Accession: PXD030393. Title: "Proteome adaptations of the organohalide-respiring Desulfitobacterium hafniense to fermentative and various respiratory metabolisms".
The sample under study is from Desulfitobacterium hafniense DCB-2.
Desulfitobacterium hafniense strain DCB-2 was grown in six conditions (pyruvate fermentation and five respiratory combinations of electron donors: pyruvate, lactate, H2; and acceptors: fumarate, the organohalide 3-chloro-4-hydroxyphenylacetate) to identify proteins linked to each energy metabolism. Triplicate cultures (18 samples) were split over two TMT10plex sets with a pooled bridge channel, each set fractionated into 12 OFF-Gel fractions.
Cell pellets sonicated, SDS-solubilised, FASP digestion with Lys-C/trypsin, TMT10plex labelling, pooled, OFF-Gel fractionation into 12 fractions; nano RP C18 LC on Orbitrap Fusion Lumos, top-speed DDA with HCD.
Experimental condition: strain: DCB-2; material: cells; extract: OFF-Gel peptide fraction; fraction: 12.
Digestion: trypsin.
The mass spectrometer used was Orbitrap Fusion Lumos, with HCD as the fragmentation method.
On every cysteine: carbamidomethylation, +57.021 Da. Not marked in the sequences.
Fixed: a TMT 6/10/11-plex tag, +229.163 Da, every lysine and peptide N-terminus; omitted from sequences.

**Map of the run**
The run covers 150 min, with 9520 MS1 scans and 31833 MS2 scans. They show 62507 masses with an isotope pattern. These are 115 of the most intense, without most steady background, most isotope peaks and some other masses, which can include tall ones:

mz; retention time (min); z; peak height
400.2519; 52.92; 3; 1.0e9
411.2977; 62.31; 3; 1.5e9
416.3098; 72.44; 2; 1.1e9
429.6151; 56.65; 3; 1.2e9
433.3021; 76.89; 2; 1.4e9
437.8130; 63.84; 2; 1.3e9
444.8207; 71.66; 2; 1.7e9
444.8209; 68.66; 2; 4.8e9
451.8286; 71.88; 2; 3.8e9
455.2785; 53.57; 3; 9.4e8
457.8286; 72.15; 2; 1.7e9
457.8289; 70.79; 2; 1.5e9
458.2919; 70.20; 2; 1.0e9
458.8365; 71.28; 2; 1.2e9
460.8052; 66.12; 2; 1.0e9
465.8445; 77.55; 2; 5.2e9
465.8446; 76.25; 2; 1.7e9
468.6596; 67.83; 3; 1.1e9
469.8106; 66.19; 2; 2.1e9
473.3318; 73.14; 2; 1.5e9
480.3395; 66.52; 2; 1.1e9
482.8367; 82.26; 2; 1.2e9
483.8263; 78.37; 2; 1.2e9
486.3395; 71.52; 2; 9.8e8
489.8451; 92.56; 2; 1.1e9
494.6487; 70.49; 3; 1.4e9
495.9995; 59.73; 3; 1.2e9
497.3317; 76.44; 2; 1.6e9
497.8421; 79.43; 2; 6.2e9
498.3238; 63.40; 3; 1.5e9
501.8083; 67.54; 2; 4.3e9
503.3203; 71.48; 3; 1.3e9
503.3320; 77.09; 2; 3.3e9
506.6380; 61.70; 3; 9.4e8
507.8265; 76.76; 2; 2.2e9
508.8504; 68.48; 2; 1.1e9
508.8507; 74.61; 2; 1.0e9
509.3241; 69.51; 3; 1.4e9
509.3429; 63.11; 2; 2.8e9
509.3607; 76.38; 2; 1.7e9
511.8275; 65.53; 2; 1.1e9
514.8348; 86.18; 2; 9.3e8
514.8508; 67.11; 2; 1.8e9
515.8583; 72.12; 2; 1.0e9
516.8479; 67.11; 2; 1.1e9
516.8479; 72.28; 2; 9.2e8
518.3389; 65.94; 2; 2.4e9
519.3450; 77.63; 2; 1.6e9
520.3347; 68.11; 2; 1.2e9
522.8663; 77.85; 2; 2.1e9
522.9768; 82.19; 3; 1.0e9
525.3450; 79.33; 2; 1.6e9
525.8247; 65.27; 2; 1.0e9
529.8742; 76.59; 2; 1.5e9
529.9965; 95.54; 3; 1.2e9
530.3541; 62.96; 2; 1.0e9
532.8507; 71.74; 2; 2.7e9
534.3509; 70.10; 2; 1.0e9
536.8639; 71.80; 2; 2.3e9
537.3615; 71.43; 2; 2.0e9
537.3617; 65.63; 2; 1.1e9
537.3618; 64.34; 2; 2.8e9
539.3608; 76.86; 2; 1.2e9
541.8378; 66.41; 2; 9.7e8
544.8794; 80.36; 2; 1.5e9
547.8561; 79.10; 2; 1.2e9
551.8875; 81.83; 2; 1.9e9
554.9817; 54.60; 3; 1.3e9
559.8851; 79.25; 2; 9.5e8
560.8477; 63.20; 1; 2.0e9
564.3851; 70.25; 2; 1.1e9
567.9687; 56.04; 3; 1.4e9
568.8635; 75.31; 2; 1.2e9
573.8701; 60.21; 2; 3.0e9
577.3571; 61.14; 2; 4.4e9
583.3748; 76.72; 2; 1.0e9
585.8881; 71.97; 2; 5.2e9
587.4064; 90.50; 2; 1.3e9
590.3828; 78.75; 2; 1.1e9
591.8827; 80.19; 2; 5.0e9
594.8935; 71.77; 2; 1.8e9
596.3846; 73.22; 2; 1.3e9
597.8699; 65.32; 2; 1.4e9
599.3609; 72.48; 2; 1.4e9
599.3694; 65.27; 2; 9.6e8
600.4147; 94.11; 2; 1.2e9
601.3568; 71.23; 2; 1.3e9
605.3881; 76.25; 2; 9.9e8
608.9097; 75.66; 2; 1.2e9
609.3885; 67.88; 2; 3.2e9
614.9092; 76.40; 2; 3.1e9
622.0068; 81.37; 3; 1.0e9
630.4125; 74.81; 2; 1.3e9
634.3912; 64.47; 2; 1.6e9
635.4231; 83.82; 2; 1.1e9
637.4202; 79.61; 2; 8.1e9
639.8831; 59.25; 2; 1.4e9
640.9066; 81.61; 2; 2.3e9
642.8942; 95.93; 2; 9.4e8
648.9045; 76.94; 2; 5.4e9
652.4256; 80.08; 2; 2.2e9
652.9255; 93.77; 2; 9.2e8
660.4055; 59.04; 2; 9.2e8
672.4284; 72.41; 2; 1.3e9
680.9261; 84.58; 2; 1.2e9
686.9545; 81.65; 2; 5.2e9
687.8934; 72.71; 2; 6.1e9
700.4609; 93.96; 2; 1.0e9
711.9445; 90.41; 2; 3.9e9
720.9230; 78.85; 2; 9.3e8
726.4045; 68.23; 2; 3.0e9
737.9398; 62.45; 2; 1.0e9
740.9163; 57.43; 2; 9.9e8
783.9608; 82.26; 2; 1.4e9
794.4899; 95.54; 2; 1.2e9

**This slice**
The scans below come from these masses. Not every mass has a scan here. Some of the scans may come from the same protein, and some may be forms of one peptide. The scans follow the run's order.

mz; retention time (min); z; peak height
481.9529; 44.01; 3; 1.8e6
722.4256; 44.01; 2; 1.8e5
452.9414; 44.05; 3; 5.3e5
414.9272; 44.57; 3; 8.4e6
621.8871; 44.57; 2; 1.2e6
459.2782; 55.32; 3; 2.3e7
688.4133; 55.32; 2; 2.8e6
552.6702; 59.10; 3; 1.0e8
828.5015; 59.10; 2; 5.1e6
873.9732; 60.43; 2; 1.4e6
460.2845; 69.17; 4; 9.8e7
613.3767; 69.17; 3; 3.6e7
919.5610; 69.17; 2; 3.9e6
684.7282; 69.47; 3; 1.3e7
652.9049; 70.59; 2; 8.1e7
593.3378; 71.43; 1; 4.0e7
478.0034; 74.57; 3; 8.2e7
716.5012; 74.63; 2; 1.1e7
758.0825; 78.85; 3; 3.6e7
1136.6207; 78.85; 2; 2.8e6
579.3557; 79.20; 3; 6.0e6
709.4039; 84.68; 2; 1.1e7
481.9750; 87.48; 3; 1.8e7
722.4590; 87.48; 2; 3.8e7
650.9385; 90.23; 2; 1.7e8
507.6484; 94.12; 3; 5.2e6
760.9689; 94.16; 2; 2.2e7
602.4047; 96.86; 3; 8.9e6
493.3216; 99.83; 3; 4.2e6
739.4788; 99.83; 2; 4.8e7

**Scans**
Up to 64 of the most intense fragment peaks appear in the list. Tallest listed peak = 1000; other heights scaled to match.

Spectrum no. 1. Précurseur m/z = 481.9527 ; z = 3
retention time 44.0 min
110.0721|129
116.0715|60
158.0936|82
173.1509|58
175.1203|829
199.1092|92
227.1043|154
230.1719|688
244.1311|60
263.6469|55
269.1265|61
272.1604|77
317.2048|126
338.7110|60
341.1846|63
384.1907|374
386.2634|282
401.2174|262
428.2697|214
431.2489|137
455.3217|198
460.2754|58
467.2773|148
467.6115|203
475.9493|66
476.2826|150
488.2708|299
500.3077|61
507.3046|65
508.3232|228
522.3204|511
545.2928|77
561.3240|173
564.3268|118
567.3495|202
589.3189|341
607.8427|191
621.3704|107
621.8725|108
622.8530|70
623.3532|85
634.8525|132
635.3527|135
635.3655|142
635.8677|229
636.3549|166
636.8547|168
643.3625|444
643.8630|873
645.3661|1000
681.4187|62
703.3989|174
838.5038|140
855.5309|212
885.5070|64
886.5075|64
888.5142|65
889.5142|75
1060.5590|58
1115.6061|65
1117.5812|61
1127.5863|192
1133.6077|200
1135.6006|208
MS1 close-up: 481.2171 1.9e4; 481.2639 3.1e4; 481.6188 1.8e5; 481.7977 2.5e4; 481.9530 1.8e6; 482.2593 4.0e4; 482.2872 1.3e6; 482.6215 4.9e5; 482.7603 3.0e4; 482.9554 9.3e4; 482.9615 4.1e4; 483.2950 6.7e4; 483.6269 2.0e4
Fragment assignments:
  175.1203 y(1) +R
  401.2174 y(3) +PE
  855.5309 y(5) +PK
  428.2697 y(5)²⁺
  507.3046 y(7)²⁺ +GT
  564.3268 y(8)²⁺ +N
  317.2048 b(1) +S
  431.2489 b(2) +N
  488.2708 b(3) +G
  589.3189 b(4) +T
  522.3204 b(6)²⁺ +PK
  635.3655 b(8)²⁺ +PE
  158.0936 y(1)-NH3
  384.1907 y(3)-NH3
  838.5038 y(5)-NH3
  460.2754 a(3)
  561.3240 a(4)
  475.9493 p-H2O³⁺
  681.4187 int. PKPE
  230.1719 cleaved tag
Call: SNGTPKPER
Estimated probability: 99%

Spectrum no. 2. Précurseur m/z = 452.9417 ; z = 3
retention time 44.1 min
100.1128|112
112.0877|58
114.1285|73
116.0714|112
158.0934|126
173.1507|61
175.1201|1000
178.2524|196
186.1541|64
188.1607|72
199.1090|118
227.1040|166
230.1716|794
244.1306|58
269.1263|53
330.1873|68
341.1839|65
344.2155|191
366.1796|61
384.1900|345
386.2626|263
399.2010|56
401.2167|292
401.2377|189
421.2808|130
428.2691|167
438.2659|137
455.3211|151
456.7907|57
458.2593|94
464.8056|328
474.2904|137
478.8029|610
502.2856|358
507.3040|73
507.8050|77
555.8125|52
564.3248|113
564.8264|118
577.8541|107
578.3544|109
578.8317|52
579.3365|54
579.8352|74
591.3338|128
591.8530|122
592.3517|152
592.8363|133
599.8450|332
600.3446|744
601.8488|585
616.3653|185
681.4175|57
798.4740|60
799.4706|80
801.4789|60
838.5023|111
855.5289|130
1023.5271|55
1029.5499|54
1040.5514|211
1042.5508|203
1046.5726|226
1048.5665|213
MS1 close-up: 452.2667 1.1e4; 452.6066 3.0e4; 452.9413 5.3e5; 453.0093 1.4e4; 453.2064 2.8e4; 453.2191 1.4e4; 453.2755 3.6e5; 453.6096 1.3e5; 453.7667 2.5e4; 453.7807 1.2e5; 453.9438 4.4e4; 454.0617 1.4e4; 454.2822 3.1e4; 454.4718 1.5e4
Relative to scan 1, the neutral mass is about 87.03 Da lighter. Shared peaks include that scan's y(1), y(3), y(5), y(5)²⁺ and y(7)²⁺. Moved by the same mass, divided by the ion's charge: scan 1's b(2) to 344.2155 (b(1) here), b(3) to 401.2377 (b(2) here), b(4) to 502.2856 (b(3) here), b(6)²⁺ to 478.8029 (b(5)²⁺ here), b(8)²⁺ to 591.8530 (b(7)²⁺ here).
Fragment assignments:
  175.1201 y(1) +R
  401.2167 y(3) +PE
  855.5289 y(5) +PK
  428.2691 y(5)²⁺
  507.3040 y(7)²⁺ +GT
  344.2155 b(1) +N
  401.2377 b(2) +G
  502.2856 b(3) +T
  478.8029 b(5)²⁺ +PK
  591.8530 b(7)²⁺ +PE
  158.0934 y(1)-NH3
  384.1900 y(3)-NH3
  838.5023 y(5)-NH3
  474.2904 a(3)
  681.4175 int. PKPE
  112.0877 imm. R-NH3
  230.1716 cleaved tag
  507.8050 y(7)²⁺+i
  592.3517 b(7)²⁺+i
Call: NGTPKPER
Estimated probability: 95%

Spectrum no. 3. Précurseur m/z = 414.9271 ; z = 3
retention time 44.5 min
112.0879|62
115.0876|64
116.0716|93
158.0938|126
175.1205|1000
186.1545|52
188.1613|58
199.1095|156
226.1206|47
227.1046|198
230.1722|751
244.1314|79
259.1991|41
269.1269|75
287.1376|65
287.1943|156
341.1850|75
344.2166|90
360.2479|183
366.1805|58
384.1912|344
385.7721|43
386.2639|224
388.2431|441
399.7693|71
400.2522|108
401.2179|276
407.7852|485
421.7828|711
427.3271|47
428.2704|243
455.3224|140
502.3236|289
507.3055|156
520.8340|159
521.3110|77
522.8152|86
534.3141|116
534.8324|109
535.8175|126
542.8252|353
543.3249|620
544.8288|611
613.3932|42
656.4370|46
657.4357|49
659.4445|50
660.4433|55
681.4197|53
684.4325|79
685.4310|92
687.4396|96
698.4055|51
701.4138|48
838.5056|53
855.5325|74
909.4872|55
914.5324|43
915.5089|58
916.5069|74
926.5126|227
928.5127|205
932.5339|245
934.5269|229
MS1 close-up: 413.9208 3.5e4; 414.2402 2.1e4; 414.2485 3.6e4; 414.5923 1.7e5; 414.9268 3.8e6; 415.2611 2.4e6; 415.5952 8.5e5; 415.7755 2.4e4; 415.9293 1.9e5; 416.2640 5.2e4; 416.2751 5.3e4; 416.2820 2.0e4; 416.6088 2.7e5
Compared with scan 2, this peptide measures about 114.04 Da lighter. Recurring here: scan 2's y(1), y(3), y(5) and y(5)²⁺. Shifted by that mass, divided by the ion's charge: that scan's b(2) to 287.1943 (b(1) here), b(3) to 388.2431 (b(2) here), b(5)²⁺ to 421.7828 (b(4)²⁺ here), b(7)²⁺ to 534.8324 (b(6)²⁺ here).
Fragment assignments:
  175.1205 y(1) +R
  401.2179 y(3) +PE
  855.5325 y(5) +PK
  428.2704 y(5)²⁺
  287.1943 b(1) +G
  388.2431 b(2) +T
  421.7828 b(4)²⁺ +PK
  534.8324 b(6)²⁺ +PE
  158.0938 y(1)-NH3
  287.1376 y(2)-NH3
  384.1912 y(3)-NH3
  838.5056 y(5)-NH3
  259.1991 a(1)
  360.2479 a(2)
  681.4197 int. PKPE
  112.0879 imm. R-NH3
  230.1722 cleaved tag
Call: GTPKPER
Estimated probability: 85%

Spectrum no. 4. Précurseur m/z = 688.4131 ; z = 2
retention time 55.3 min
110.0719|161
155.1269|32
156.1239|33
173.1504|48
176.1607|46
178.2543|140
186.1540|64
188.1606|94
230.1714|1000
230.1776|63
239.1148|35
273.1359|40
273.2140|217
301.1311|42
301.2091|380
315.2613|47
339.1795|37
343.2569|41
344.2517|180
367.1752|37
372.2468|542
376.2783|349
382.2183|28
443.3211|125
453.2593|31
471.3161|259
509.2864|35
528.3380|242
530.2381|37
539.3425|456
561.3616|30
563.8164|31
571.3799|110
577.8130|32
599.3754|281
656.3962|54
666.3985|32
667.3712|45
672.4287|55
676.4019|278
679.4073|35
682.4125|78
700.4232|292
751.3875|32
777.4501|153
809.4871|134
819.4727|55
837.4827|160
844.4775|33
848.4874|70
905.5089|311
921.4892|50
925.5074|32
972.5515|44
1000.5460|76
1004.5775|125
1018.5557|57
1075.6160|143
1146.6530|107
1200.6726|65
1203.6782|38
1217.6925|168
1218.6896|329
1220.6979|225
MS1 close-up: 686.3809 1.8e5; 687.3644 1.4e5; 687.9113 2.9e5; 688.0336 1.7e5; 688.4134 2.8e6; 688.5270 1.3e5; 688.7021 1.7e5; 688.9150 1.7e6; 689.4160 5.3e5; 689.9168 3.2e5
Fragment assignments:
  376.2783 y(1) +K
  539.3425 y(2) +Y
  676.4019 y(3) +H
  777.4501 y(4) +T
  848.4874 y(5) +A
  905.5089 y(6) +G
  453.2593 y(6)²⁺
  1004.5775 y(7) +V
  1075.6160 y(8) +A
  301.2091 b(1) +A
  372.2468 b(2) +A
  471.3161 b(3) +V
  528.3380 b(4) +G
  599.3754 b(5) +A
  700.4232 b(6) +T
  837.4827 b(7) +H
  1000.5460 b(8) +Y
  682.4125 b(6)-H2O
  819.4727 b(7)-H2O
  273.2140 a(1)
  344.2517 a(2)
  443.3211 a(3)
  571.3799 a(5)
  672.4287 a(6)
  809.4871 a(7)
  972.5515 a(8)
  679.4073 p-H2O²⁺
  239.1148 int. TH
  273.1359 int. HY-CO
  301.1311 int. HY
  367.1752 int. GATH
  110.0719 imm. H
  230.1714 cleaved tag
Call: AAVGATHYK
Estimated probability: 99%

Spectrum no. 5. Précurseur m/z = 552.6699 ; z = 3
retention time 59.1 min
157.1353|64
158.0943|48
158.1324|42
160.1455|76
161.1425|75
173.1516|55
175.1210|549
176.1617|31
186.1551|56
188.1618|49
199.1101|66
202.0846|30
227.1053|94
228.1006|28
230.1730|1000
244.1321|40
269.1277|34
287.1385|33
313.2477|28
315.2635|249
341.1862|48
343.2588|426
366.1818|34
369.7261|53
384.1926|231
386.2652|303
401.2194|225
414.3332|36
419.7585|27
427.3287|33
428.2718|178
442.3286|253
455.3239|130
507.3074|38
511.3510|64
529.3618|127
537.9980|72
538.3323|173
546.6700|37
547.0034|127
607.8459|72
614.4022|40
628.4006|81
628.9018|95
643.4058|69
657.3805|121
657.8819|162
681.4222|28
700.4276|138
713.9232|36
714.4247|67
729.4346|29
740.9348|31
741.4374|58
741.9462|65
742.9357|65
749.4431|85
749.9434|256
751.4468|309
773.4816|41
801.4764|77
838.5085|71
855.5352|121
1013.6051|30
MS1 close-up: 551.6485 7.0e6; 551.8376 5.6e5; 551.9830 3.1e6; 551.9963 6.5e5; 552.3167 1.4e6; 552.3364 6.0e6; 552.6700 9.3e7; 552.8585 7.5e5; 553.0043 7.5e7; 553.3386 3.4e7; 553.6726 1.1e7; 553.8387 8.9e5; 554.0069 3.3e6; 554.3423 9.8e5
Against scan 1, the neutral mass is about 212.15 Da heavier. Shared peaks include that scan's y(1), y(3), y(5), y(5)²⁺ and y(7)²⁺. Shifted by that mass, divided by the ion's charge: that scan's b(1) to 529.3618 (b(3) here), b(2) to 643.4058 (b(4) here), b(3) to 700.4276 (b(5) here), b(4) to 801.4764 (b(6) here), b(6)²⁺ to 628.4006 (b(8)²⁺ here).
Fragment assignments:
  175.1210 y(1) +R
  401.2194 y(3) +PE
  855.5352 y(5) +PK
  428.2718 y(5)²⁺
  1013.6051 y(7) +GT
  507.3074 y(7)²⁺
  607.8459 y(9)²⁺ +SN
  657.3805 y(10)²⁺ +V
  343.2588 b(1) +I
  442.3286 b(2) +V
  529.3618 b(3) +S
  643.4058 b(4) +N
  700.4276 b(5) +G
  801.4764 b(6) +T
  628.4006 b(8)²⁺ +PK
  158.0943 y(1)-NH3
  287.1385 y(2)-NH3
  384.1926 y(3)-NH3
  838.5085 y(5)-NH3
  419.7585 y(5)-NH3²⁺
  511.3510 b(3)-H2O
  315.2635 a(1)
  414.3332 a(2)
  773.4816 a(6)
  546.6700 p-H2O³⁺
  547.0034 p-NH3³⁺
  199.1101 int. TP
  202.0846 int. SN
  227.1053 int. PE
  427.3287 int. PK-CO
  455.3239 int. PK
  681.4222 int. PKPE
  230.1730 cleaved tag
  628.9018 b(8)²⁺+i
  657.8819 y(10)²⁺+i
Call: IVSNGTPKPER
Estimated probability: 99%

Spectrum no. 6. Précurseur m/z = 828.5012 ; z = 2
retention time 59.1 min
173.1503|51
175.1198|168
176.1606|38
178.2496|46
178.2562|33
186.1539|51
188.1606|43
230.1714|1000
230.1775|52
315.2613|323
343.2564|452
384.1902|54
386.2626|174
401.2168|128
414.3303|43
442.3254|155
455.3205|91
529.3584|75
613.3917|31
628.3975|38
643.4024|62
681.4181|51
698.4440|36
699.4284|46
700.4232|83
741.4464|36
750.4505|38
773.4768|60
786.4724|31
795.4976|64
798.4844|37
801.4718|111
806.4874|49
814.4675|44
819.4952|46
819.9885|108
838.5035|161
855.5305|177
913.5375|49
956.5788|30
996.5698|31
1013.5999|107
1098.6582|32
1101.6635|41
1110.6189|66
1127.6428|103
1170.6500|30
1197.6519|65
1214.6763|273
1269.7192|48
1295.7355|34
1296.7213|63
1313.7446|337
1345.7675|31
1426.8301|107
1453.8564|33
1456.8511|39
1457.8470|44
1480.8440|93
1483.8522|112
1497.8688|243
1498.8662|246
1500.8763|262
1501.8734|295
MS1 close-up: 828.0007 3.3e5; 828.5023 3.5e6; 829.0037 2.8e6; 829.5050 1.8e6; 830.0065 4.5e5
Same neutral mass as scan 5, at another charge and at about the same time. Shared peaks include scan 5's b(4), b(5), b(6), b(8)²⁺, y(1), y(3), y(5) and y(7).
Fragment assignments:
  175.1198 y(1) +R
  401.2168 y(3) +PE
  855.5305 y(5) +PK
  956.5788 y(6) +T
  1013.5999 y(7) +G
  1127.6428 y(8) +N
  1214.6763 y(9) +S
  1313.7446 y(10) +V
  343.2564 b(1) +I
  442.3254 b(2) +V
  529.3584 b(3) +S
  643.4024 b(4) +N
  700.4232 b(5) +G
  801.4718 b(6) +T
  628.3975 b(8)²⁺ +PK
  741.4464 b(10)²⁺ +PE
  384.1902 y(3)-NH3
  838.5035 y(5)-NH3
  996.5698 y(7)-NH3
  1110.6189 y(8)-NH3
  1197.6519 y(9)-NH3
  1295.7355 y(10)-H2O
  1296.7213 y(10)-NH3
  315.2613 a(1)
  414.3303 a(2)
  773.4768 a(6)
  819.4952 p-H2O²⁺
  819.9885 p-NH3²⁺
  455.3205 int. PK
  613.3917 int. GTPK
  681.4181 int. PKPE
  230.1714 cleaved tag
Call: IVSNGTPKPER
Estimated probability: 99%

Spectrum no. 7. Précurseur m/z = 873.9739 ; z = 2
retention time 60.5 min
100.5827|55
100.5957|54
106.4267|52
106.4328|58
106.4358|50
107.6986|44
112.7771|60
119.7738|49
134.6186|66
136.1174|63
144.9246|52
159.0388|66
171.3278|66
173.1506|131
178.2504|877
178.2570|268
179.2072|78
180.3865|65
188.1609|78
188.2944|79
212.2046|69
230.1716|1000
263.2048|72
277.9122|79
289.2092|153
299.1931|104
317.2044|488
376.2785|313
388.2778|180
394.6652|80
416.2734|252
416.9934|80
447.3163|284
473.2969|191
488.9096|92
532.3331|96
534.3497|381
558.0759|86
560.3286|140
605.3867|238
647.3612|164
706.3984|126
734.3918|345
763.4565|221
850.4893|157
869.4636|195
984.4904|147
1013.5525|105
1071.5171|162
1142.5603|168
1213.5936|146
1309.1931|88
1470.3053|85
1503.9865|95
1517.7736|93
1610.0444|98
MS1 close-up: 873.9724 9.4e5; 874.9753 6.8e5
Fragment assignments:
  376.2785 y(1) +K
  447.3163 y(2) +A
  534.3497 y(3) +S
  605.3867 y(4) +A
  763.4565 y(6) +SA
  850.4893 y(7) +S
  1013.5525 y(8) +Y
  317.2044 b(1) +S
  416.2734 b(2) +V
  473.2969 b(3) +G
  560.3286 b(4) +S
  647.3612 b(5) +S
  734.3918 b(6) +S
  984.4904 b(8) +YS
  1071.5171 b(9) +S
  1142.5603 b(10) +A
  1213.5936 b(11) +A
  289.2092 a(1)
  388.2778 a(2)
  532.3331 a(4)
  706.3984 a(6)
  230.1716 cleaved tag
Call: SVGSSSYSSAASAK
Estimated probability: 99%

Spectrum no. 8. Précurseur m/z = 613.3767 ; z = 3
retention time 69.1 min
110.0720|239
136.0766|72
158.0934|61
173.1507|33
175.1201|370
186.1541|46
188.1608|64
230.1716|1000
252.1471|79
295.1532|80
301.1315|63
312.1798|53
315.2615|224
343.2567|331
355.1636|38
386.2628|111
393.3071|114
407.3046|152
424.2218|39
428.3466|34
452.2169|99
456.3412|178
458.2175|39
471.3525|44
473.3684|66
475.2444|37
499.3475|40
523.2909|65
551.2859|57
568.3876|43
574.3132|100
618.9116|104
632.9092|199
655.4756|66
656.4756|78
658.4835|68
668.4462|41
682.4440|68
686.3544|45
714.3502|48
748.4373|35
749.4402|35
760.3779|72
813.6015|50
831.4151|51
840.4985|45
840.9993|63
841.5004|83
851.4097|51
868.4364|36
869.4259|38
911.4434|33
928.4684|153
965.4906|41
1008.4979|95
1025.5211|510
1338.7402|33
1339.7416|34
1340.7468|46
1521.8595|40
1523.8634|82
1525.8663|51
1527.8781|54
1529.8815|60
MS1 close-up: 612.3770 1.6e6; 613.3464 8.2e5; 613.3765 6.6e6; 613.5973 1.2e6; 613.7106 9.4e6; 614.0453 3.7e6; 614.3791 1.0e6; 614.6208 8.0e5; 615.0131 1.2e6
Fragment assignments:
  175.1201 y(1) +R
  312.1798 y(2) +H
  475.2444 y(3) +Y
  574.3132 y(4) +V
  760.3779 y(6) +GE
  831.4151 y(7) +A
  928.4684 y(8) +P
  1025.5211 y(9) +P
  748.4373 y(11)²⁺ +IK
  343.2567 b(1) +I
  456.3412 b(2) +I
  813.6015 b(3) +K
  407.3046 b(3)²⁺
  568.3876 b(7)²⁺
  632.9092 b(8)²⁺ +E
  682.4440 b(9)²⁺ +V
  158.0934 y(1)-NH3
  295.1532 y(2)-NH3
  458.2175 y(3)-NH3
  911.4434 y(8)-NH3
  1008.4979 y(9)-NH3
  315.2615 a(1)
  428.3466 a(2)
  301.1315 int. YH
  355.1636 int. PAGE
  452.2169 int. PPAGE
  471.3525 int. IK
  551.2859 int. PPAGEV
  110.0720 imm. H
  136.0766 imm. Y
  230.1716 cleaved tag
Call: IIKPPAGEVYHR
Estimated probability: 99%

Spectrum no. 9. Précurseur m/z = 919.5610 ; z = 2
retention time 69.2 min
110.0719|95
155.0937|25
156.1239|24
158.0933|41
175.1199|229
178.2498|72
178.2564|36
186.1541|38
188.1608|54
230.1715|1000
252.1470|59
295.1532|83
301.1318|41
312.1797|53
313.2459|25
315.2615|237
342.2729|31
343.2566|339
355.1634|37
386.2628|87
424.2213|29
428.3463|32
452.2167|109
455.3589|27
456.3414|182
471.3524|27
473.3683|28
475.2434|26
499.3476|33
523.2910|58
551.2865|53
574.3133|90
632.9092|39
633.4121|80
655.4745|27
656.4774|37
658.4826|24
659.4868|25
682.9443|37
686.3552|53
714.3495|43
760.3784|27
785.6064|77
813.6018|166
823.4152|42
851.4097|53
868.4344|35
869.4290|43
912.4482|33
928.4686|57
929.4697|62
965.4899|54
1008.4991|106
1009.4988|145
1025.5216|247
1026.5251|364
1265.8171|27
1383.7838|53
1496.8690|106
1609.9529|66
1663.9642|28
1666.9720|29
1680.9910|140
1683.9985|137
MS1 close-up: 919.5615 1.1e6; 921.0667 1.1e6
The same neutral mass as scan 8, in a different charge state and at about the same time. The peaks in common include that scan's b(8)²⁺, y(1), y(2), y(3), y(4), y(6), y(8) and y(9).
Fragment assignments:
  175.1199 y(1) +R
  312.1797 y(2) +H
  475.2434 y(3) +Y
  574.3133 y(4) +V
  760.3784 y(6) +GE
  928.4686 y(8) +PA
  1025.5216 y(9) +P
  343.2566 b(1) +I
  456.3414 b(2) +I
  813.6018 b(3) +K
  632.9092 b(8)²⁺
  158.0933 y(1)-NH3
  295.1532 y(2)-NH3
  1008.4991 y(9)-NH3
  315.2615 a(1)
  428.3463 a(2)
  785.6064 a(3)
  355.1634 int. PAGE
  452.2167 int. PPAGE
  551.2865 int. PPAGEV
  110.0719 imm. H
  230.1715 cleaved tag
  929.4697 y(8)+i
Call: IIKPPAGEVYHR
Estimated probability: 99%

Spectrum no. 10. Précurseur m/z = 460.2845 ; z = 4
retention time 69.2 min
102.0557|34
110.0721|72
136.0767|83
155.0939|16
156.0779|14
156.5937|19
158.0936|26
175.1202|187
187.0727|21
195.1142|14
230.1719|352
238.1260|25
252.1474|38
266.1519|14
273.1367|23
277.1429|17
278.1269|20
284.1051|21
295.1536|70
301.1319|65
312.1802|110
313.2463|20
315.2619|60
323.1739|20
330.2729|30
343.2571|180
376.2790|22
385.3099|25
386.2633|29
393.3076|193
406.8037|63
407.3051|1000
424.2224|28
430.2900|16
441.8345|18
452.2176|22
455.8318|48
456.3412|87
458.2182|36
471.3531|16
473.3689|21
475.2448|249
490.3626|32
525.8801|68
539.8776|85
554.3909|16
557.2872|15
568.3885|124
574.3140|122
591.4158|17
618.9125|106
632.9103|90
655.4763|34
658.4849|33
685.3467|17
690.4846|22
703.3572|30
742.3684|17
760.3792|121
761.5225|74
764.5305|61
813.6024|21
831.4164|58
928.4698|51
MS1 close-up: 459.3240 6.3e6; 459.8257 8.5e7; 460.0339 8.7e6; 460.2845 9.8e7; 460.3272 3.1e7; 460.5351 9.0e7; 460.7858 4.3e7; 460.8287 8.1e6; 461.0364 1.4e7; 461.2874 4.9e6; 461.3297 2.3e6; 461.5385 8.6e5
The same neutral mass as scan 8, at another charge and at about the same time. Shared peaks include scan 8's b(8)²⁺, y(1), y(2), y(3), y(4), y(6), y(7) and y(8).
Fragment assignments:
  175.1202 y(1) +R
  312.1802 y(2) +H
  156.5937 y(2)²⁺
  475.2448 y(3) +Y
  238.1260 y(3)²⁺
  574.3140 y(4) +V
  703.3572 y(5) +E
  760.3792 y(6) +G
  831.4164 y(7) +A
  928.4698 y(8) +P
  343.2571 b(1) +I
  456.3412 b(2) +I
  813.6024 b(3) +K
  407.3051 b(3)²⁺
  455.8318 b(4)²⁺ +P
  539.8776 b(6)²⁺ +PA
  568.3885 b(7)²⁺ +G
  632.9103 b(8)²⁺ +E
  158.0936 y(1)-NH3
  295.1536 y(2)-NH3
  458.2182 y(3)-NH3
  557.2872 y(4)-NH3
  685.3467 y(5)-H2O
  742.3684 y(6)-H2O
  315.2619 a(1)
  187.0727 int. GE
  195.1142 int. PP
  266.1519 int. PPA
  273.1367 int. YH-CO
  301.1319 int. YH
  323.1739 int. PPAG
  452.2176 int. PPAGE
  471.3531 int. IK
  102.0557 imm. E
  110.0721 imm. H
  136.0767 imm. Y
  230.1719 cleaved tag
Call: IIKPPAGEVYHR
Estimated probability: 99%

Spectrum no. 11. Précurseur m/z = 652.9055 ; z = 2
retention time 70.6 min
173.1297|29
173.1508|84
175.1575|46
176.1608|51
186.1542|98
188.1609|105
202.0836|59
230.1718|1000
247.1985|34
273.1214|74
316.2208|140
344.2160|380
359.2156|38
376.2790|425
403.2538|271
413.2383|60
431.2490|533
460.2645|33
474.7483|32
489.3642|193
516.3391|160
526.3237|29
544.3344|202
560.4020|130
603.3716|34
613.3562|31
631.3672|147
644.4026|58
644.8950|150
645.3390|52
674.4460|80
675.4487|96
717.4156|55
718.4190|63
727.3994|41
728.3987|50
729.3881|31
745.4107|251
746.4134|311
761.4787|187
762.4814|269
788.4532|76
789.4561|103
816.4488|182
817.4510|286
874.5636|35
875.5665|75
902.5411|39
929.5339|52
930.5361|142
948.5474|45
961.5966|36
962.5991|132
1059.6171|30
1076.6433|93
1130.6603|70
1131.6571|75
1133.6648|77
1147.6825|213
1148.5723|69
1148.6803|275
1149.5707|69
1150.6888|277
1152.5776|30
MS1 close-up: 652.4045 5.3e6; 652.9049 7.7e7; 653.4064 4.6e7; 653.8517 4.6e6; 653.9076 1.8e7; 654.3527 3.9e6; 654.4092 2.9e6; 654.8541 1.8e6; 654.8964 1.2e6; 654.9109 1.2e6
Fragment assignments:
  376.2790 y(1) +K
  489.3642 y(2) +L
  560.4020 y(3) +A
  674.4460 y(4) +N
  761.4787 y(5) +S
  874.5636 y(6) +I
  961.5966 y(7) +S
  344.2160 b(1) +N
  431.2490 b(2) +S
  544.3344 b(3) +I
  631.3672 b(4) +S
  745.4107 b(5) +N
  816.4488 b(6) +A
  929.5339 b(7) +L
  413.2383 b(2)-H2O
  526.3237 b(3)-H2O
  613.3562 b(4)-H2O
  727.3994 b(5)-H2O
  316.2208 a(1)
  403.2538 a(2)
  516.3391 a(3)
  603.3716 a(4)
  717.4156 a(5)
  788.4532 a(6)
  202.0836 int. SN
  273.1214 int. SNA
  230.1718 cleaved tag
Call: NSISNALK
Estimated probability: 99%

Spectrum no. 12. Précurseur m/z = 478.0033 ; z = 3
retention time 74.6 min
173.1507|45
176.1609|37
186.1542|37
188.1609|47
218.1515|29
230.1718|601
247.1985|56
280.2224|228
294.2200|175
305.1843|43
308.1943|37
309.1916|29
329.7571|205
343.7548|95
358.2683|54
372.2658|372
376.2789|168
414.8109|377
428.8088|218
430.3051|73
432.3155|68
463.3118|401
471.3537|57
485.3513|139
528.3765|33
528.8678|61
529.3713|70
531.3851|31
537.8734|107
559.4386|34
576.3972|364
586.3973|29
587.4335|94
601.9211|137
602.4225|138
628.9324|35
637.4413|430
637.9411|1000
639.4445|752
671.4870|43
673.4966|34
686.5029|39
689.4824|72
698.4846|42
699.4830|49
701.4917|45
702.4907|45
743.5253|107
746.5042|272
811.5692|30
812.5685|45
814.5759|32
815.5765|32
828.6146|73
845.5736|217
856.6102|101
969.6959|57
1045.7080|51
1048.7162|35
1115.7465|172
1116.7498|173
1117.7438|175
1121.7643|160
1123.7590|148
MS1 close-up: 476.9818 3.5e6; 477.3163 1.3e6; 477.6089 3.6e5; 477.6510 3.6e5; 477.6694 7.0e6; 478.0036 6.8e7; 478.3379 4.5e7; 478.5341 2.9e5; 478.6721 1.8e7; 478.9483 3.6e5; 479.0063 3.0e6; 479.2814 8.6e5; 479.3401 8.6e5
Fragment assignments:
  376.2789 y(1) +K
  463.3118 y(2) +S
  576.3972 y(3) +L
  689.4824 y(4) +I
  746.5042 y(5) +G
  845.5736 y(6) +V
  587.4335 b(1) +K
  294.2200 b(1)²⁺
  686.5029 b(2) +V
  343.7548 b(2)²⁺
  743.5253 b(3) +G
  372.2658 b(3)²⁺
  856.6102 b(4) +I
  428.8088 b(4)²⁺
  969.6959 b(5) +L
  485.3513 b(5)²⁺
  528.8678 b(6)²⁺ +S
  358.2683 y(1)-H2O
  559.4386 a(1)
  828.6146 a(4)
  230.1718 cleaved tag
  529.3713 b(6)²⁺+i
Call: KVGILSK
Estimated probability: 99%

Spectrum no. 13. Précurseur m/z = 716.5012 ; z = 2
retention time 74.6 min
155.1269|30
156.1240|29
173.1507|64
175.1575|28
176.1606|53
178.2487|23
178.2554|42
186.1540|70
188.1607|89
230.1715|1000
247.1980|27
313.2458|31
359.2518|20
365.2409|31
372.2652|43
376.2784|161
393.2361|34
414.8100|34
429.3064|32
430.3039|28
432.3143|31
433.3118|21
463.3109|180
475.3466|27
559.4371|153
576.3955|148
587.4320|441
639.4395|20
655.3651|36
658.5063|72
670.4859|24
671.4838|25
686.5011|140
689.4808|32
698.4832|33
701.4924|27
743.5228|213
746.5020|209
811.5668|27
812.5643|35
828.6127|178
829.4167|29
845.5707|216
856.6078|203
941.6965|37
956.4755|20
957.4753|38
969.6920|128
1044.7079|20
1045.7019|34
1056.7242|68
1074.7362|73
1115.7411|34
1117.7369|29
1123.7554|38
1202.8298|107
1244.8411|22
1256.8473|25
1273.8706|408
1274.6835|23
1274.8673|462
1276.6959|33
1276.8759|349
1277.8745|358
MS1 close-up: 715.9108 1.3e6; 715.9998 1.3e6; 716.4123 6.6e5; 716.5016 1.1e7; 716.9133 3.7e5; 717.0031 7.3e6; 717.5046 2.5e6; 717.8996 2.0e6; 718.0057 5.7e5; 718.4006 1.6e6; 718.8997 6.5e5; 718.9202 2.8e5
The same neutral mass as scan 12, in a different charge state and at about the same time. The peaks in common include scan 12's b(4), b(5), y(1), y(2), y(3), y(4), y(5) and y(6).
Fragment assignments:
  376.2784 y(1) +K
  463.3109 y(2) +S
  576.3955 y(3) +L
  689.4808 y(4) +I
  746.5020 y(5) +G
  845.5707 y(6) +V
  587.4320 b(1) +K
  686.5011 b(2) +V
  743.5228 b(3) +G
  856.6078 b(4) +I
  969.6920 b(5) +L
  1056.7242 b(6) +S
  359.2518 y(1)-NH3
  365.2409 y(5)-NH3²⁺
  559.4371 a(1)
  658.5063 a(2)
  828.6127 a(4)
  941.6965 a(5)
  230.1715 cleaved tag
Call: KVGILSK
Estimated probability: 99%

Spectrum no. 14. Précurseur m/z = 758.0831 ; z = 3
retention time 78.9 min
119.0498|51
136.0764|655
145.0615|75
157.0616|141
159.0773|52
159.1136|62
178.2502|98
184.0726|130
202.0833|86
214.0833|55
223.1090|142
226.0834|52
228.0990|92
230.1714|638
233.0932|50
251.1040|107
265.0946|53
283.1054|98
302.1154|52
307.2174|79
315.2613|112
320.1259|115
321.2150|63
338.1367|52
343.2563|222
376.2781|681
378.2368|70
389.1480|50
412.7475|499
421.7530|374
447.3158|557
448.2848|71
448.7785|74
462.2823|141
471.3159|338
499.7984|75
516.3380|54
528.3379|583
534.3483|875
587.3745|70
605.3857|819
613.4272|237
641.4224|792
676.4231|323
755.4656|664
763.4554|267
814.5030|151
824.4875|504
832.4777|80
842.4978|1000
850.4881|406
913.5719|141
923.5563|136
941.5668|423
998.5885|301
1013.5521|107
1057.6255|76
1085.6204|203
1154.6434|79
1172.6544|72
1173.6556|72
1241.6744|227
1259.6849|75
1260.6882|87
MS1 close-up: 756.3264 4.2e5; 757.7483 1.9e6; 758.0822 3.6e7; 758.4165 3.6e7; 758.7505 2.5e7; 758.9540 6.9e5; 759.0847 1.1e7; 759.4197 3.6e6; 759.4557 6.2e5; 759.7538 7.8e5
Relative to scan 7, this peptide measures about 525.29 Da heavier. Shared peaks include scan 7's y(1), y(2), y(3), y(4), y(6), y(7) and y(8). Shifted by that mass: that scan's b(1) to 842.4978 (b(6) here), b(2) to 941.5668 (b(7) here), b(3) to 998.5885 (b(8) here), b(4) to 1085.6204 (b(9) here), b(5) to 1172.6544 (b(10) here).
Fragment assignments:
  376.2781 y(1) +K
  447.3158 y(2) +A
  534.3483 y(3) +S
  605.3857 y(4) +A
  676.4231 y(5) +A
  763.4554 y(6) +S
  850.4881 y(7) +S
  1013.5521 y(8) +Y
  343.2563 b(1) +I
  471.3159 b(2) +Q
  528.3379 b(3) +G
  641.4224 b(4) +I
  755.4656 b(5) +N
  842.4978 b(6) +S
  941.5668 b(7) +V
  998.5885 b(8) +G
  1085.6204 b(9) +S
  1172.6544 b(10) +S
  1259.6849 b(11) +S
  516.3380 y(3)-H2O
  587.3745 y(4)-H2O
  832.4777 y(7)-H2O
  824.4875 b(6)-H2O
  923.5563 b(7)-H2O
  1154.6434 b(10)-H2O
  1241.6744 b(11)-H2O
  315.2613 a(1)
  613.4272 a(4)
  814.5030 a(6)
  913.5719 a(7)
  1057.6255 a(9)
  145.0615 int. GS
  159.0773 int. SA
  184.0726 int. NS-H2O
  202.0833 int. NS
  223.1090 int. SY-CO
  233.0932 int. SY-H2O
  251.1040 int. SY
  320.1259 int. SSY-H2O
  338.1367 int. SSY
  136.0764 imm. Y
  230.1714 cleaved tag
  1173.6556 b(10)+i
  1260.6882 b(11)+i
Call: IQGINSVGSSSYSSAASAK
Estimated probability: 99%

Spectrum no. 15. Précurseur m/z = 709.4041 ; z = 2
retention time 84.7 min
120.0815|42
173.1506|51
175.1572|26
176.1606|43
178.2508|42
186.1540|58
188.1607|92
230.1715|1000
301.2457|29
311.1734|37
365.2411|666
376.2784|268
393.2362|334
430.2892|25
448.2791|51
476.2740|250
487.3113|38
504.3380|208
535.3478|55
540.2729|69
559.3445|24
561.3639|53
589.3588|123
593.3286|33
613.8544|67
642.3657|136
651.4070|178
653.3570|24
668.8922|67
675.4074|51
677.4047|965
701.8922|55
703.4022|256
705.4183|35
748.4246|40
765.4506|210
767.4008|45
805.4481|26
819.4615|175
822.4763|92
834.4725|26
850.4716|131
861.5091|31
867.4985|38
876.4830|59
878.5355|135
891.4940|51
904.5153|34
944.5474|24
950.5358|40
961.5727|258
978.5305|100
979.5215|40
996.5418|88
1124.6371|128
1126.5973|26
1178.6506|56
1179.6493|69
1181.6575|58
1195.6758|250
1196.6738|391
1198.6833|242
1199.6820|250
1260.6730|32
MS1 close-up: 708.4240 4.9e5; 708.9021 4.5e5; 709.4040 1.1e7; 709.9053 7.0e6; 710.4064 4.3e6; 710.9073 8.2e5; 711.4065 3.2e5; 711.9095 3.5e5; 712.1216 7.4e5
Fragment assignments:
  376.2784 y(1) +K
  504.3380 y(2) +Q
  651.4070 y(3) +F
  765.4506 y(4) +N
  878.5355 y(5) +L
  393.2362 b(1) +Y
  540.2729 b(2) +M(ox)
  653.3570 b(3) +L
  767.4008 b(4) +N
  487.3113 y(2)-NH3
  748.4246 y(4)-NH3
  861.5091 y(5)-NH3
  961.5727 y(6)-CH4SO
  476.2740 b(2)-CH4SO
  589.3588 b(3)-CH4SO
  703.4022 b(4)-CH4SO
  850.4716 b(5)-CH4SO
  978.5305 b(6)-CH4SO
  365.2411 a(1)
  677.4047 p-CH4SO²⁺
  120.0815 imm. F
  230.1715 cleaved tag
Call: YM(ox)LNFQK
Estimated probability: 99%

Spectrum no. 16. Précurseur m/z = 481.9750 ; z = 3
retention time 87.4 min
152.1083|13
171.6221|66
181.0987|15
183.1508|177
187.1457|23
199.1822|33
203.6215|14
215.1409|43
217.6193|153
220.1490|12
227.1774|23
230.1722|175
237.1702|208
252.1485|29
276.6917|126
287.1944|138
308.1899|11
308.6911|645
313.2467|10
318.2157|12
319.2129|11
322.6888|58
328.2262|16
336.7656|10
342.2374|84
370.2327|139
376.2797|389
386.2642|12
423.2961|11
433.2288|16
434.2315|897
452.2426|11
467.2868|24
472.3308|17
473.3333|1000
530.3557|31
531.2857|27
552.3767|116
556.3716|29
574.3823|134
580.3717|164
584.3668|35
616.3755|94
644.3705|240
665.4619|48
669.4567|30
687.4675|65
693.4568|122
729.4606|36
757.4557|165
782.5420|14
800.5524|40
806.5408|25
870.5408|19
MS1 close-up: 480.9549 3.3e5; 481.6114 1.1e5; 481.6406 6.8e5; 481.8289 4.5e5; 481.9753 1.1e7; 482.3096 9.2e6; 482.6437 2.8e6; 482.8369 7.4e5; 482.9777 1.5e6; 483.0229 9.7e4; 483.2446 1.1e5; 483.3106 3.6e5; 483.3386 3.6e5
Fragment assignments:
  376.2797 y(1) +K
  473.3333 y(2) +P
  237.1702 y(2)²⁺
  574.3823 y(3) +T
  687.4675 y(4) +L
  800.5524 y(5) +L
  287.1944 b(1) +G
  434.2315 b(2) +M(ox)
  531.2857 b(3) +P
  644.3705 b(4) +I
  757.4557 b(5) +L
  870.5408 b(6) +L
  556.3716 y(3)-H2O
  669.4567 y(4)-H2O
  782.5420 y(5)-H2O
  370.2327 b(2)-CH4SO
  467.2868 b(3)-CH4SO
  580.3717 b(4)-CH4SO
  693.4568 b(5)-CH4SO
  806.5408 b(6)-CH4SO
  616.3755 a(4)
  729.4606 a(5)
  187.1457 int. LT-CO
  199.1822 int. IL-CO
  215.1409 int. LT
  227.1774 int. IL
  328.2262 int. LLT
  230.1722 cleaved tag
Call: GM(ox)PILLTPK
Estimated probability: 99%

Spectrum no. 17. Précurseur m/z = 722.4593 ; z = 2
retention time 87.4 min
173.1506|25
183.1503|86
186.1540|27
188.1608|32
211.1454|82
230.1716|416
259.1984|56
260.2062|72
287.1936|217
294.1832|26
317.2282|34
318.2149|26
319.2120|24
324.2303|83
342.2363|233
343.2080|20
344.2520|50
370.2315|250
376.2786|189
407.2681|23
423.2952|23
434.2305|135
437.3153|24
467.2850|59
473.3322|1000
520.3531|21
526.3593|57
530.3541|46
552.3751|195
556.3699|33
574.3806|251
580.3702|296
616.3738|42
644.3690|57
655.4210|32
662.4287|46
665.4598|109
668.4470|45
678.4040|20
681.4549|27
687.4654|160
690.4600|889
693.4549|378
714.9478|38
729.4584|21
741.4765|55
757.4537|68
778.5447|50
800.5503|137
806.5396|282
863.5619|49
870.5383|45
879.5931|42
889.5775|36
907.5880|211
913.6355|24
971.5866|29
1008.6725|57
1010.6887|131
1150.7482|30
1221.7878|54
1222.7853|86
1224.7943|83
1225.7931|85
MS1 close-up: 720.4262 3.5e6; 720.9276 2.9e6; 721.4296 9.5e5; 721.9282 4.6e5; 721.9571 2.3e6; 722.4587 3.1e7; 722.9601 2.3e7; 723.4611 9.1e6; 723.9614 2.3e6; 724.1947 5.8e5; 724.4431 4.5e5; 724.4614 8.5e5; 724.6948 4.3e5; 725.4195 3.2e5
The same neutral mass as scan 16, at another charge and at about the same time. Recurring here: scan 16's b(4), b(5), b(6), y(1), y(2), y(3), y(4) and y(5).
Fragment assignments:
  376.2786 y(1) +K
  473.3322 y(2) +P
  574.3806 y(3) +T
  687.4654 y(4) +L
  800.5503 y(5) +L
  913.6355 y(6) +I
  1010.6887 y(7) +P
  287.1936 b(1) +G
  434.2305 b(2) +M(ox)
  644.3690 b(4) +PI
  757.4537 b(5) +L
  870.5383 b(6) +L
  971.5866 b(7) +T
  556.3699 y(3)-H2O
  370.2315 b(2)-CH4SO
  467.2850 b(3)-CH4SO
  580.3702 b(4)-CH4SO
  693.4549 b(5)-CH4SO
  806.5396 b(6)-CH4SO
  907.5880 b(7)-CH4SO
  259.1984 a(1)
  616.3738 a(4)
  729.4584 a(5)
  690.4600 p-CH4SO²⁺
  324.2303 int. PIL
  437.3153 int. PILL
  230.1716 cleaved tag
Call: GM(ox)PILLTPK
Estimated probability: 99%

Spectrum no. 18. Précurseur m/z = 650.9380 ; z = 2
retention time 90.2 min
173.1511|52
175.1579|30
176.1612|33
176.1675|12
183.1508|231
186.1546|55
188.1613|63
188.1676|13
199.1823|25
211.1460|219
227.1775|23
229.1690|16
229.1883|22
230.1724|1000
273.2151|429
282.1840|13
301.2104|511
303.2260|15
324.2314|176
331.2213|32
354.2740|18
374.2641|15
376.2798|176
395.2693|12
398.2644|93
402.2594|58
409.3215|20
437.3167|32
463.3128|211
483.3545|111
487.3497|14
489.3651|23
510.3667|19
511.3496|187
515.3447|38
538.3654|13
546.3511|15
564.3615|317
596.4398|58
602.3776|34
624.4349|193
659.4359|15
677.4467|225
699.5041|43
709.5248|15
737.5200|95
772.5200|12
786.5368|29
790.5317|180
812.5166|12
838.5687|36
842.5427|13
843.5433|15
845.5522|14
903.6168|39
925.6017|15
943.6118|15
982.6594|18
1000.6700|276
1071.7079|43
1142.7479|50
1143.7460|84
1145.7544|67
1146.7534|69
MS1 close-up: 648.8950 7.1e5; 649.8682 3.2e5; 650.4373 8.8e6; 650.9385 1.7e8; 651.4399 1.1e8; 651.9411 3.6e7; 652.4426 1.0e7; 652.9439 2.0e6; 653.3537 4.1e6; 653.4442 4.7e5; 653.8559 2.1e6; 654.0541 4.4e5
Fragment assignments:
  376.2798 y(1) +K
  463.3128 y(2) +S
  564.3615 y(3) +T
  677.4467 y(4) +L
  790.5317 y(5) +L
  903.6168 y(6) +I
  1000.6700 y(7) +P
  301.2104 b(1) +A
  398.2644 b(2) +P
  511.3496 b(3) +I
  624.4349 b(4) +L
  737.5200 b(5) +L
  838.5687 b(6) +T
  925.6017 b(7) +S
  546.3511 y(3)-H2O
  659.4359 y(4)-H2O
  772.5200 y(5)-H2O
  982.6594 y(7)-H2O
  273.2151 a(1)
  483.3545 a(3)
  596.4398 a(4)
  709.5248 a(5)
  183.1508 int. PI-CO
  199.1823 int. IL-CO
  211.1460 int. PI
  227.1775 int. IL
  324.2314 int. PIL
  437.3167 int. PILL
  538.3654 int. PILLT
  230.1724 cleaved tag
Call: APILLTSK
Estimated probability: 99%

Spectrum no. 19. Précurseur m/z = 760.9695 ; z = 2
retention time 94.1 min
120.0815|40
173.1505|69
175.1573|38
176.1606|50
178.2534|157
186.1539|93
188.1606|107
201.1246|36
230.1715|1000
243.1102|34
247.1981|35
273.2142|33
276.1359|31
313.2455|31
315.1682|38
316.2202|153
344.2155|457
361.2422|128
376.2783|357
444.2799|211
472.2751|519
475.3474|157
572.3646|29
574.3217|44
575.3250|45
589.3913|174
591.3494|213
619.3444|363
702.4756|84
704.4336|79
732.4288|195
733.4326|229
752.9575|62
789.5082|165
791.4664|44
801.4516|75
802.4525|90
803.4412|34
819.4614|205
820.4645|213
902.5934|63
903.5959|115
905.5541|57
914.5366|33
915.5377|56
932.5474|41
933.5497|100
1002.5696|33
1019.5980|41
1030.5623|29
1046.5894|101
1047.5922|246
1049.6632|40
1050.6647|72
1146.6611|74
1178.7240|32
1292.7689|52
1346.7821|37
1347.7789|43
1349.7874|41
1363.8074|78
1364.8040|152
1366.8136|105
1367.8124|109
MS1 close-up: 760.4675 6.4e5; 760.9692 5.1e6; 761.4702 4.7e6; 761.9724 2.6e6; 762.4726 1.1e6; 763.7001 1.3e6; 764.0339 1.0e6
Fragment assignments:
  376.2783 y(1) +K
  475.3474 y(2) +V
  589.3913 y(3) +N
  702.4756 y(4) +L
  789.5082 y(5) +S
  902.5934 y(6) +L
  1049.6632 y(7) +F
  344.2155 b(1) +N
  472.2751 b(2) +Q
  619.3444 b(3) +F
  732.4288 b(4) +L
  819.4614 b(5) +S
  932.5474 b(6) +L
  1046.5894 b(7) +N
  572.3646 y(3)-NH3
  801.4516 b(5)-H2O
  914.5366 b(6)-H2O
  316.2202 a(1)
  444.2799 a(2)
  591.3494 a(3)
  704.4336 a(4)
  791.4664 a(5)
  201.1246 int. LS
  276.1359 int. QF
  315.1682 int. SLN
  120.0815 imm. F
  230.1715 cleaved tag
  820.4645 b(5)+i
Call: NQFLSLNVK
Estimated probability: 99%

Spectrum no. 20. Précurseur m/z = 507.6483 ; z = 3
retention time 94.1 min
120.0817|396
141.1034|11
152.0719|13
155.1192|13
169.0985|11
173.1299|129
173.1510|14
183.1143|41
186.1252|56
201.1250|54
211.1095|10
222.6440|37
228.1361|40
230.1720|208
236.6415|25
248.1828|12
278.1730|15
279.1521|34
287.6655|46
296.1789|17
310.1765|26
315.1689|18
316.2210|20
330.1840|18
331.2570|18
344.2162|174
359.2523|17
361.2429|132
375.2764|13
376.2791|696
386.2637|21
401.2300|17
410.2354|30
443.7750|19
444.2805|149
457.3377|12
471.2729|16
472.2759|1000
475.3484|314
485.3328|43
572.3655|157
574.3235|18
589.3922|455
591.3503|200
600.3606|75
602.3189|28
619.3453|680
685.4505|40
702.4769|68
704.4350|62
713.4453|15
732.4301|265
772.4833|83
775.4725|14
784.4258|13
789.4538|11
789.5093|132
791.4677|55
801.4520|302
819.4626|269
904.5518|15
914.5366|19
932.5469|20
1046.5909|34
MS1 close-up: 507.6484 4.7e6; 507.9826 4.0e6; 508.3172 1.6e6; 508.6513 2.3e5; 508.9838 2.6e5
Same neutral mass as scan 19, in a different charge state and at about the same time. Recurring here: that scan's b(5), b(6), b(7), y(1), y(2), y(3), y(4) and y(5).
Fragment assignments:
  376.2791 y(1) +K
  475.3484 y(2) +V
  589.3922 y(3) +N
  702.4769 y(4) +L
  789.5093 y(5) +S
  344.2162 b(1) +N
  472.2759 b(2) +Q
  619.3453 b(3) +F
  732.4301 b(4) +L
  819.4626 b(5) +S
  932.5469 b(6) +L
  1046.5909 b(7) +N
  359.2523 y(1)-NH3
  457.3377 y(2)-H2O
  572.3655 y(3)-NH3
  685.4505 y(4)-NH3
  772.4833 y(5)-NH3
  602.3189 b(3)-NH3
  801.4520 b(5)-H2O
  914.5366 b(6)-H2O
  316.2210 a(1)
  444.2805 a(2)
  591.3503 a(3)
  704.4350 a(4)
  791.4677 a(5)
  904.5518 a(6)
  173.1299 int. LS-CO
  183.1143 int. LS-H2O
  201.1250 int. LS
  228.1361 int. LN
  315.1689 int. SLN
  120.0817 imm. F
  230.1720 cleaved tag
Call: NQFLSLNVK
Estimated probability: 99%

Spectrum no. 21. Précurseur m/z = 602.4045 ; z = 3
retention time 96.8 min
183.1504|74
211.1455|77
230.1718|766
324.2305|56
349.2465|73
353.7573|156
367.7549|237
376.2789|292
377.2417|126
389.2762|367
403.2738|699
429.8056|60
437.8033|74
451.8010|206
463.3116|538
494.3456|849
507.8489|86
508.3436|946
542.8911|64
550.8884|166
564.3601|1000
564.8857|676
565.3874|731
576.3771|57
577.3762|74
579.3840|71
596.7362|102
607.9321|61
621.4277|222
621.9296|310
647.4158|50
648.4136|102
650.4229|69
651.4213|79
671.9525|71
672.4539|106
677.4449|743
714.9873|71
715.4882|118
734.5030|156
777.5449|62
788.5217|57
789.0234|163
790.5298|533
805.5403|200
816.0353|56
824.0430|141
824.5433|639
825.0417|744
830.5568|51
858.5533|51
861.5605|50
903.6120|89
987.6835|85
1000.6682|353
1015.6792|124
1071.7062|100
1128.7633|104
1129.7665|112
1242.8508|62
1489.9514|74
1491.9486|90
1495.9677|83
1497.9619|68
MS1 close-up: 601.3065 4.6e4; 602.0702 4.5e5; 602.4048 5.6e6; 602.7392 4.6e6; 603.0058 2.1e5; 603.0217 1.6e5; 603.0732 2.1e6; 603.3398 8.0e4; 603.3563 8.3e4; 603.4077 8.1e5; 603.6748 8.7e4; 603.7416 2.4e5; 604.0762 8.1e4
Relative to scan 18, the neutral mass is about 504.33 Da heavier. Recurring here: scan 18's y(1), y(2), y(3), y(4), y(5), y(6) and y(7). Shifted by that mass: that scan's b(1) to 805.5403 (b(3) here), b(3) to 1015.6792 (b(5) here), b(4) to 1128.7633 (b(6) here).
Fragment assignments:
  376.2789 y(1) +K
  463.3116 y(2) +S
  564.3601 y(3) +T
  677.4449 y(4) +L
  790.5298 y(5) +L
  903.6120 y(6) +I
  1000.6682 y(7) +P
  1071.7062 y(8) +A
  714.9873 y(9)²⁺ +K
  377.2417 b(1) +F
  734.5030 b(2) +K
  367.7549 b(2)²⁺
  805.5403 b(3) +A
  403.2738 b(3)²⁺
  451.8010 b(4)²⁺ +P
  1015.6792 b(5) +I
  508.3436 b(5)²⁺
  1128.7633 b(6) +L
  564.8857 b(6)²⁺
  621.4277 b(7)²⁺ +L
  671.9525 b(8)²⁺ +T
  349.2465 a(1)
  777.5449 a(3)
  987.6835 a(5)
  183.1504 int. PI-CO
  211.1455 int. PI
  324.2305 int. PIL
  230.1718 cleaved tag
  565.3874 b(6)²⁺+i
  621.9296 b(7)²⁺+i
  672.4539 b(8)²⁺+i
  715.4882 y(9)²⁺+i
  1129.7665 b(6)+i
Call: FKAPILLTSK
Estimated probability: 99%

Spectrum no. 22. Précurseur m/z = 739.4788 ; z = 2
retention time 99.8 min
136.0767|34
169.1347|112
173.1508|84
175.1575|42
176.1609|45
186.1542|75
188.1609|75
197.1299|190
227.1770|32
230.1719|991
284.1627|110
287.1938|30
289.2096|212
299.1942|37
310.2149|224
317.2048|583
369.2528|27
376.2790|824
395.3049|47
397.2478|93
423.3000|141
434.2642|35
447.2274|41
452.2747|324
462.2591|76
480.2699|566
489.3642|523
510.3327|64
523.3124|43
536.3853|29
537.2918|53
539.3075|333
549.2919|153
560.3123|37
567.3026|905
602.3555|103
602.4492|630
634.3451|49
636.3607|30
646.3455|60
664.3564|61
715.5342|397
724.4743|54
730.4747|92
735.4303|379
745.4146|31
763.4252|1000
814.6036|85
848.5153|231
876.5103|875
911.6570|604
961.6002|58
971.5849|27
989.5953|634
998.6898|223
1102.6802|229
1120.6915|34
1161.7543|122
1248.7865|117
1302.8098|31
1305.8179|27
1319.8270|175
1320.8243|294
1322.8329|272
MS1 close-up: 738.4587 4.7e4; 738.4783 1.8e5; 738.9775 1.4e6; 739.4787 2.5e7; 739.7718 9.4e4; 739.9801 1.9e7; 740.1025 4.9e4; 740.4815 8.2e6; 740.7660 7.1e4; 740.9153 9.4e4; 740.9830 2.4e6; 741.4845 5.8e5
Fragment assignments:
  376.2790 y(1) +K
  489.3642 y(2) +I
  602.4492 y(3) +L
  715.5342 y(4) +I
  814.6036 y(5) +V
  911.6570 y(6) +P
  998.6898 y(7) +S
  1161.7543 y(8) +Y
  317.2048 b(1) +S
  480.2699 b(2) +Y
  567.3026 b(3) +S
  664.3564 b(4) +P
  763.4252 b(5) +V
  876.5103 b(6) +I
  989.5953 b(7) +L
  1102.6802 b(8) +I
  462.2591 b(2)-H2O
  549.2919 b(3)-H2O
  646.3455 b(4)-H2O
  745.4146 b(5)-H2O
  971.5849 b(7)-H2O
  289.2096 a(1)
  452.2747 a(2)
  539.3075 a(3)
  636.3607 a(4)
  735.4303 a(5)
  848.5153 a(6)
  961.6002 a(7)
  730.4747 p-H2O²⁺
  169.1347 int. PV-CO
  197.1299 int. PV
  227.1770 int. IL
  284.1627 int. SPV
  310.2149 int. PVI
  397.2478 int. SPVI
  423.3000 int. PVIL
  447.2274 int. YSPV
  536.3853 int. PVILI
  136.0767 imm. Y
  230.1719 cleaved tag
Call: SYSPVILIK
Estimated probability: 99%

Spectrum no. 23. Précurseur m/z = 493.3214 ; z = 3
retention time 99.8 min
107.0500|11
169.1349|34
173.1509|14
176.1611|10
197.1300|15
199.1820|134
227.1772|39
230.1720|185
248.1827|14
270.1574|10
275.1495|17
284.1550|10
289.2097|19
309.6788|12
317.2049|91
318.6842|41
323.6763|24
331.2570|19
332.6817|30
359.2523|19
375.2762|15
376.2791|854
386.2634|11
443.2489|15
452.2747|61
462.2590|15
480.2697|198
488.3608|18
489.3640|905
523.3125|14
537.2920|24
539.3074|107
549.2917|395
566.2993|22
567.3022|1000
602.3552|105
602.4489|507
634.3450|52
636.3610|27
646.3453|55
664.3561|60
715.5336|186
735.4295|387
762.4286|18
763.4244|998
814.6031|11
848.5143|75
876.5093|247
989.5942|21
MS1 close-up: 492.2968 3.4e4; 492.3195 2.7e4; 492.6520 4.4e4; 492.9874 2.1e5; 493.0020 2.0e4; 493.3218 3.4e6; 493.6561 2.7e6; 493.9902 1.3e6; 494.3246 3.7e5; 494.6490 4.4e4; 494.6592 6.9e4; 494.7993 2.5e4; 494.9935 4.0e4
Same neutral mass as scan 22, in a different charge state and at about the same time. Recurring here: that scan's b(5), b(6), b(7), y(1), y(2), y(3), y(4) and y(5).
Fragment assignments:
  376.2791 y(1) +K
  489.3640 y(2) +I
  602.4489 y(3) +L
  715.5336 y(4) +I
  814.6031 y(5) +V
  317.2049 b(1) +S
  480.2697 b(2) +Y
  567.3022 b(3) +S
  664.3561 b(4) +P
  763.4244 b(5) +V
  876.5093 b(6) +I
  989.5942 b(7) +L
  359.2523 y(1)-NH3
  462.2590 b(2)-H2O
  549.2917 b(3)-H2O
  646.3453 b(4)-H2O
  289.2097 a(1)
  452.2747 a(2)
  539.3074 a(3)
  636.3610 a(4)
  735.4295 a(5)
  848.5143 a(6)
  169.1349 int. PV-CO
  197.1300 int. PV
  199.1820 int. IL-CO
  227.1772 int. IL
  230.1720 cleaved tag
Call: SYSPVILIK
Estimated probability: 99%

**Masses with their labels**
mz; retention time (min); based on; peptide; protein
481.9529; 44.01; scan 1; SNGTPKPER; nuoD
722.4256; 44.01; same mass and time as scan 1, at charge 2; SNGTPKPER; nuoD
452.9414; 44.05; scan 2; NGTPKPER; nuoD
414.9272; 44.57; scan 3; GTPKPER; nuoD
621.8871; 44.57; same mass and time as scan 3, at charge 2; GTPKPER; nuoD
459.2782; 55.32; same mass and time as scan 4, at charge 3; AAVGATHYK; Putative cell wall binding repeat 2-containing protein (B8FWI5)
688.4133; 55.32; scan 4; AAVGATHYK; Putative cell wall binding repeat 2-containing protein (B8FWI5)
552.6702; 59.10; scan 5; IVSNGTPKPER; nuoD
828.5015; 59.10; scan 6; IVSNGTPKPER; nuoD
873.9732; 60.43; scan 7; SVGSSSYSSAASAK; Putative cell wall binding repeat 2-containing protein (B8FWI5)
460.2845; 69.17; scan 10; IIKPPAGEVYHR; nuoD
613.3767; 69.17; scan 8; IIKPPAGEVYHR; nuoD
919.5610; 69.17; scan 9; IIKPPAGEVYHR; nuoD
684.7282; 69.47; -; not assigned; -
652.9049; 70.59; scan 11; NSISNALK; Putative cell wall binding repeat 2-containing protein (B8FWI5)
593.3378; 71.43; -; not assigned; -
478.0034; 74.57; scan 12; KVGILSK; nuoD
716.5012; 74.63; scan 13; KVGILSK; nuoD
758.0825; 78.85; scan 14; IQGINSVGSSSYSSAASAK; Putative cell wall binding repeat 2-containing protein (B8FWI5)
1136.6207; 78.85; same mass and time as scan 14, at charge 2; IQGINSVGSSSYSSAASAK; Putative cell wall binding repeat 2-containing protein (B8FWI5)
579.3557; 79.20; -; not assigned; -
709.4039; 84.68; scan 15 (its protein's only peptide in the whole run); YM(ox)LNFQK; Transcriptional regulator, MerR family (B8FUD7) (rests on one peptide)
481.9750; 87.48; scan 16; GM(ox)PILLTPK; Putative cell wall binding repeat 2-containing protein (B8FWI5)
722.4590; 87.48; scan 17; GM(ox)PILLTPK; Putative cell wall binding repeat 2-containing protein (B8FWI5)
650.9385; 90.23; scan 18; APILLTSK; Putative cell wall binding repeat 2-containing protein (B8FWI5)
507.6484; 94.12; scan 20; NQFLSLNVK; Putative cell wall binding repeat 2-containing protein (B8FWI5)
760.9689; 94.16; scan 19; NQFLSLNVK; Putative cell wall binding repeat 2-containing protein (B8FWI5)
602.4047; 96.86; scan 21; FKAPILLTSK; Putative cell wall binding repeat 2-containing protein (B8FWI5)
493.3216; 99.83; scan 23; SYSPVILIK; Putative cell wall binding repeat 2-containing protein (B8FWI5)
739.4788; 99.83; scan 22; SYSPVILIK; Putative cell wall binding repeat 2-containing protein (B8FWI5)

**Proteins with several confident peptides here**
- Scans 1, 2, 3, 5, 6, 8, 9, 10, 12 and 13: 6 peptides of NADH-quinone oxidoreductase subunit D (nuoD, Q24UB8). These scans cover residues 206-212, 295-306 and 318-328 of its 370 residues.
- Scans 4, 7, 11, 14, 16, 17, 18, 19, 20, 21, 22 and 23: 9 peptides of Putative cell wall binding repeat 2-containing protein (Dhaf_4482, B8FWI5). These scans cover residues 99-117, 177-186, 195-203, 276-292, 371-379 and 636-644 of its 795 residues.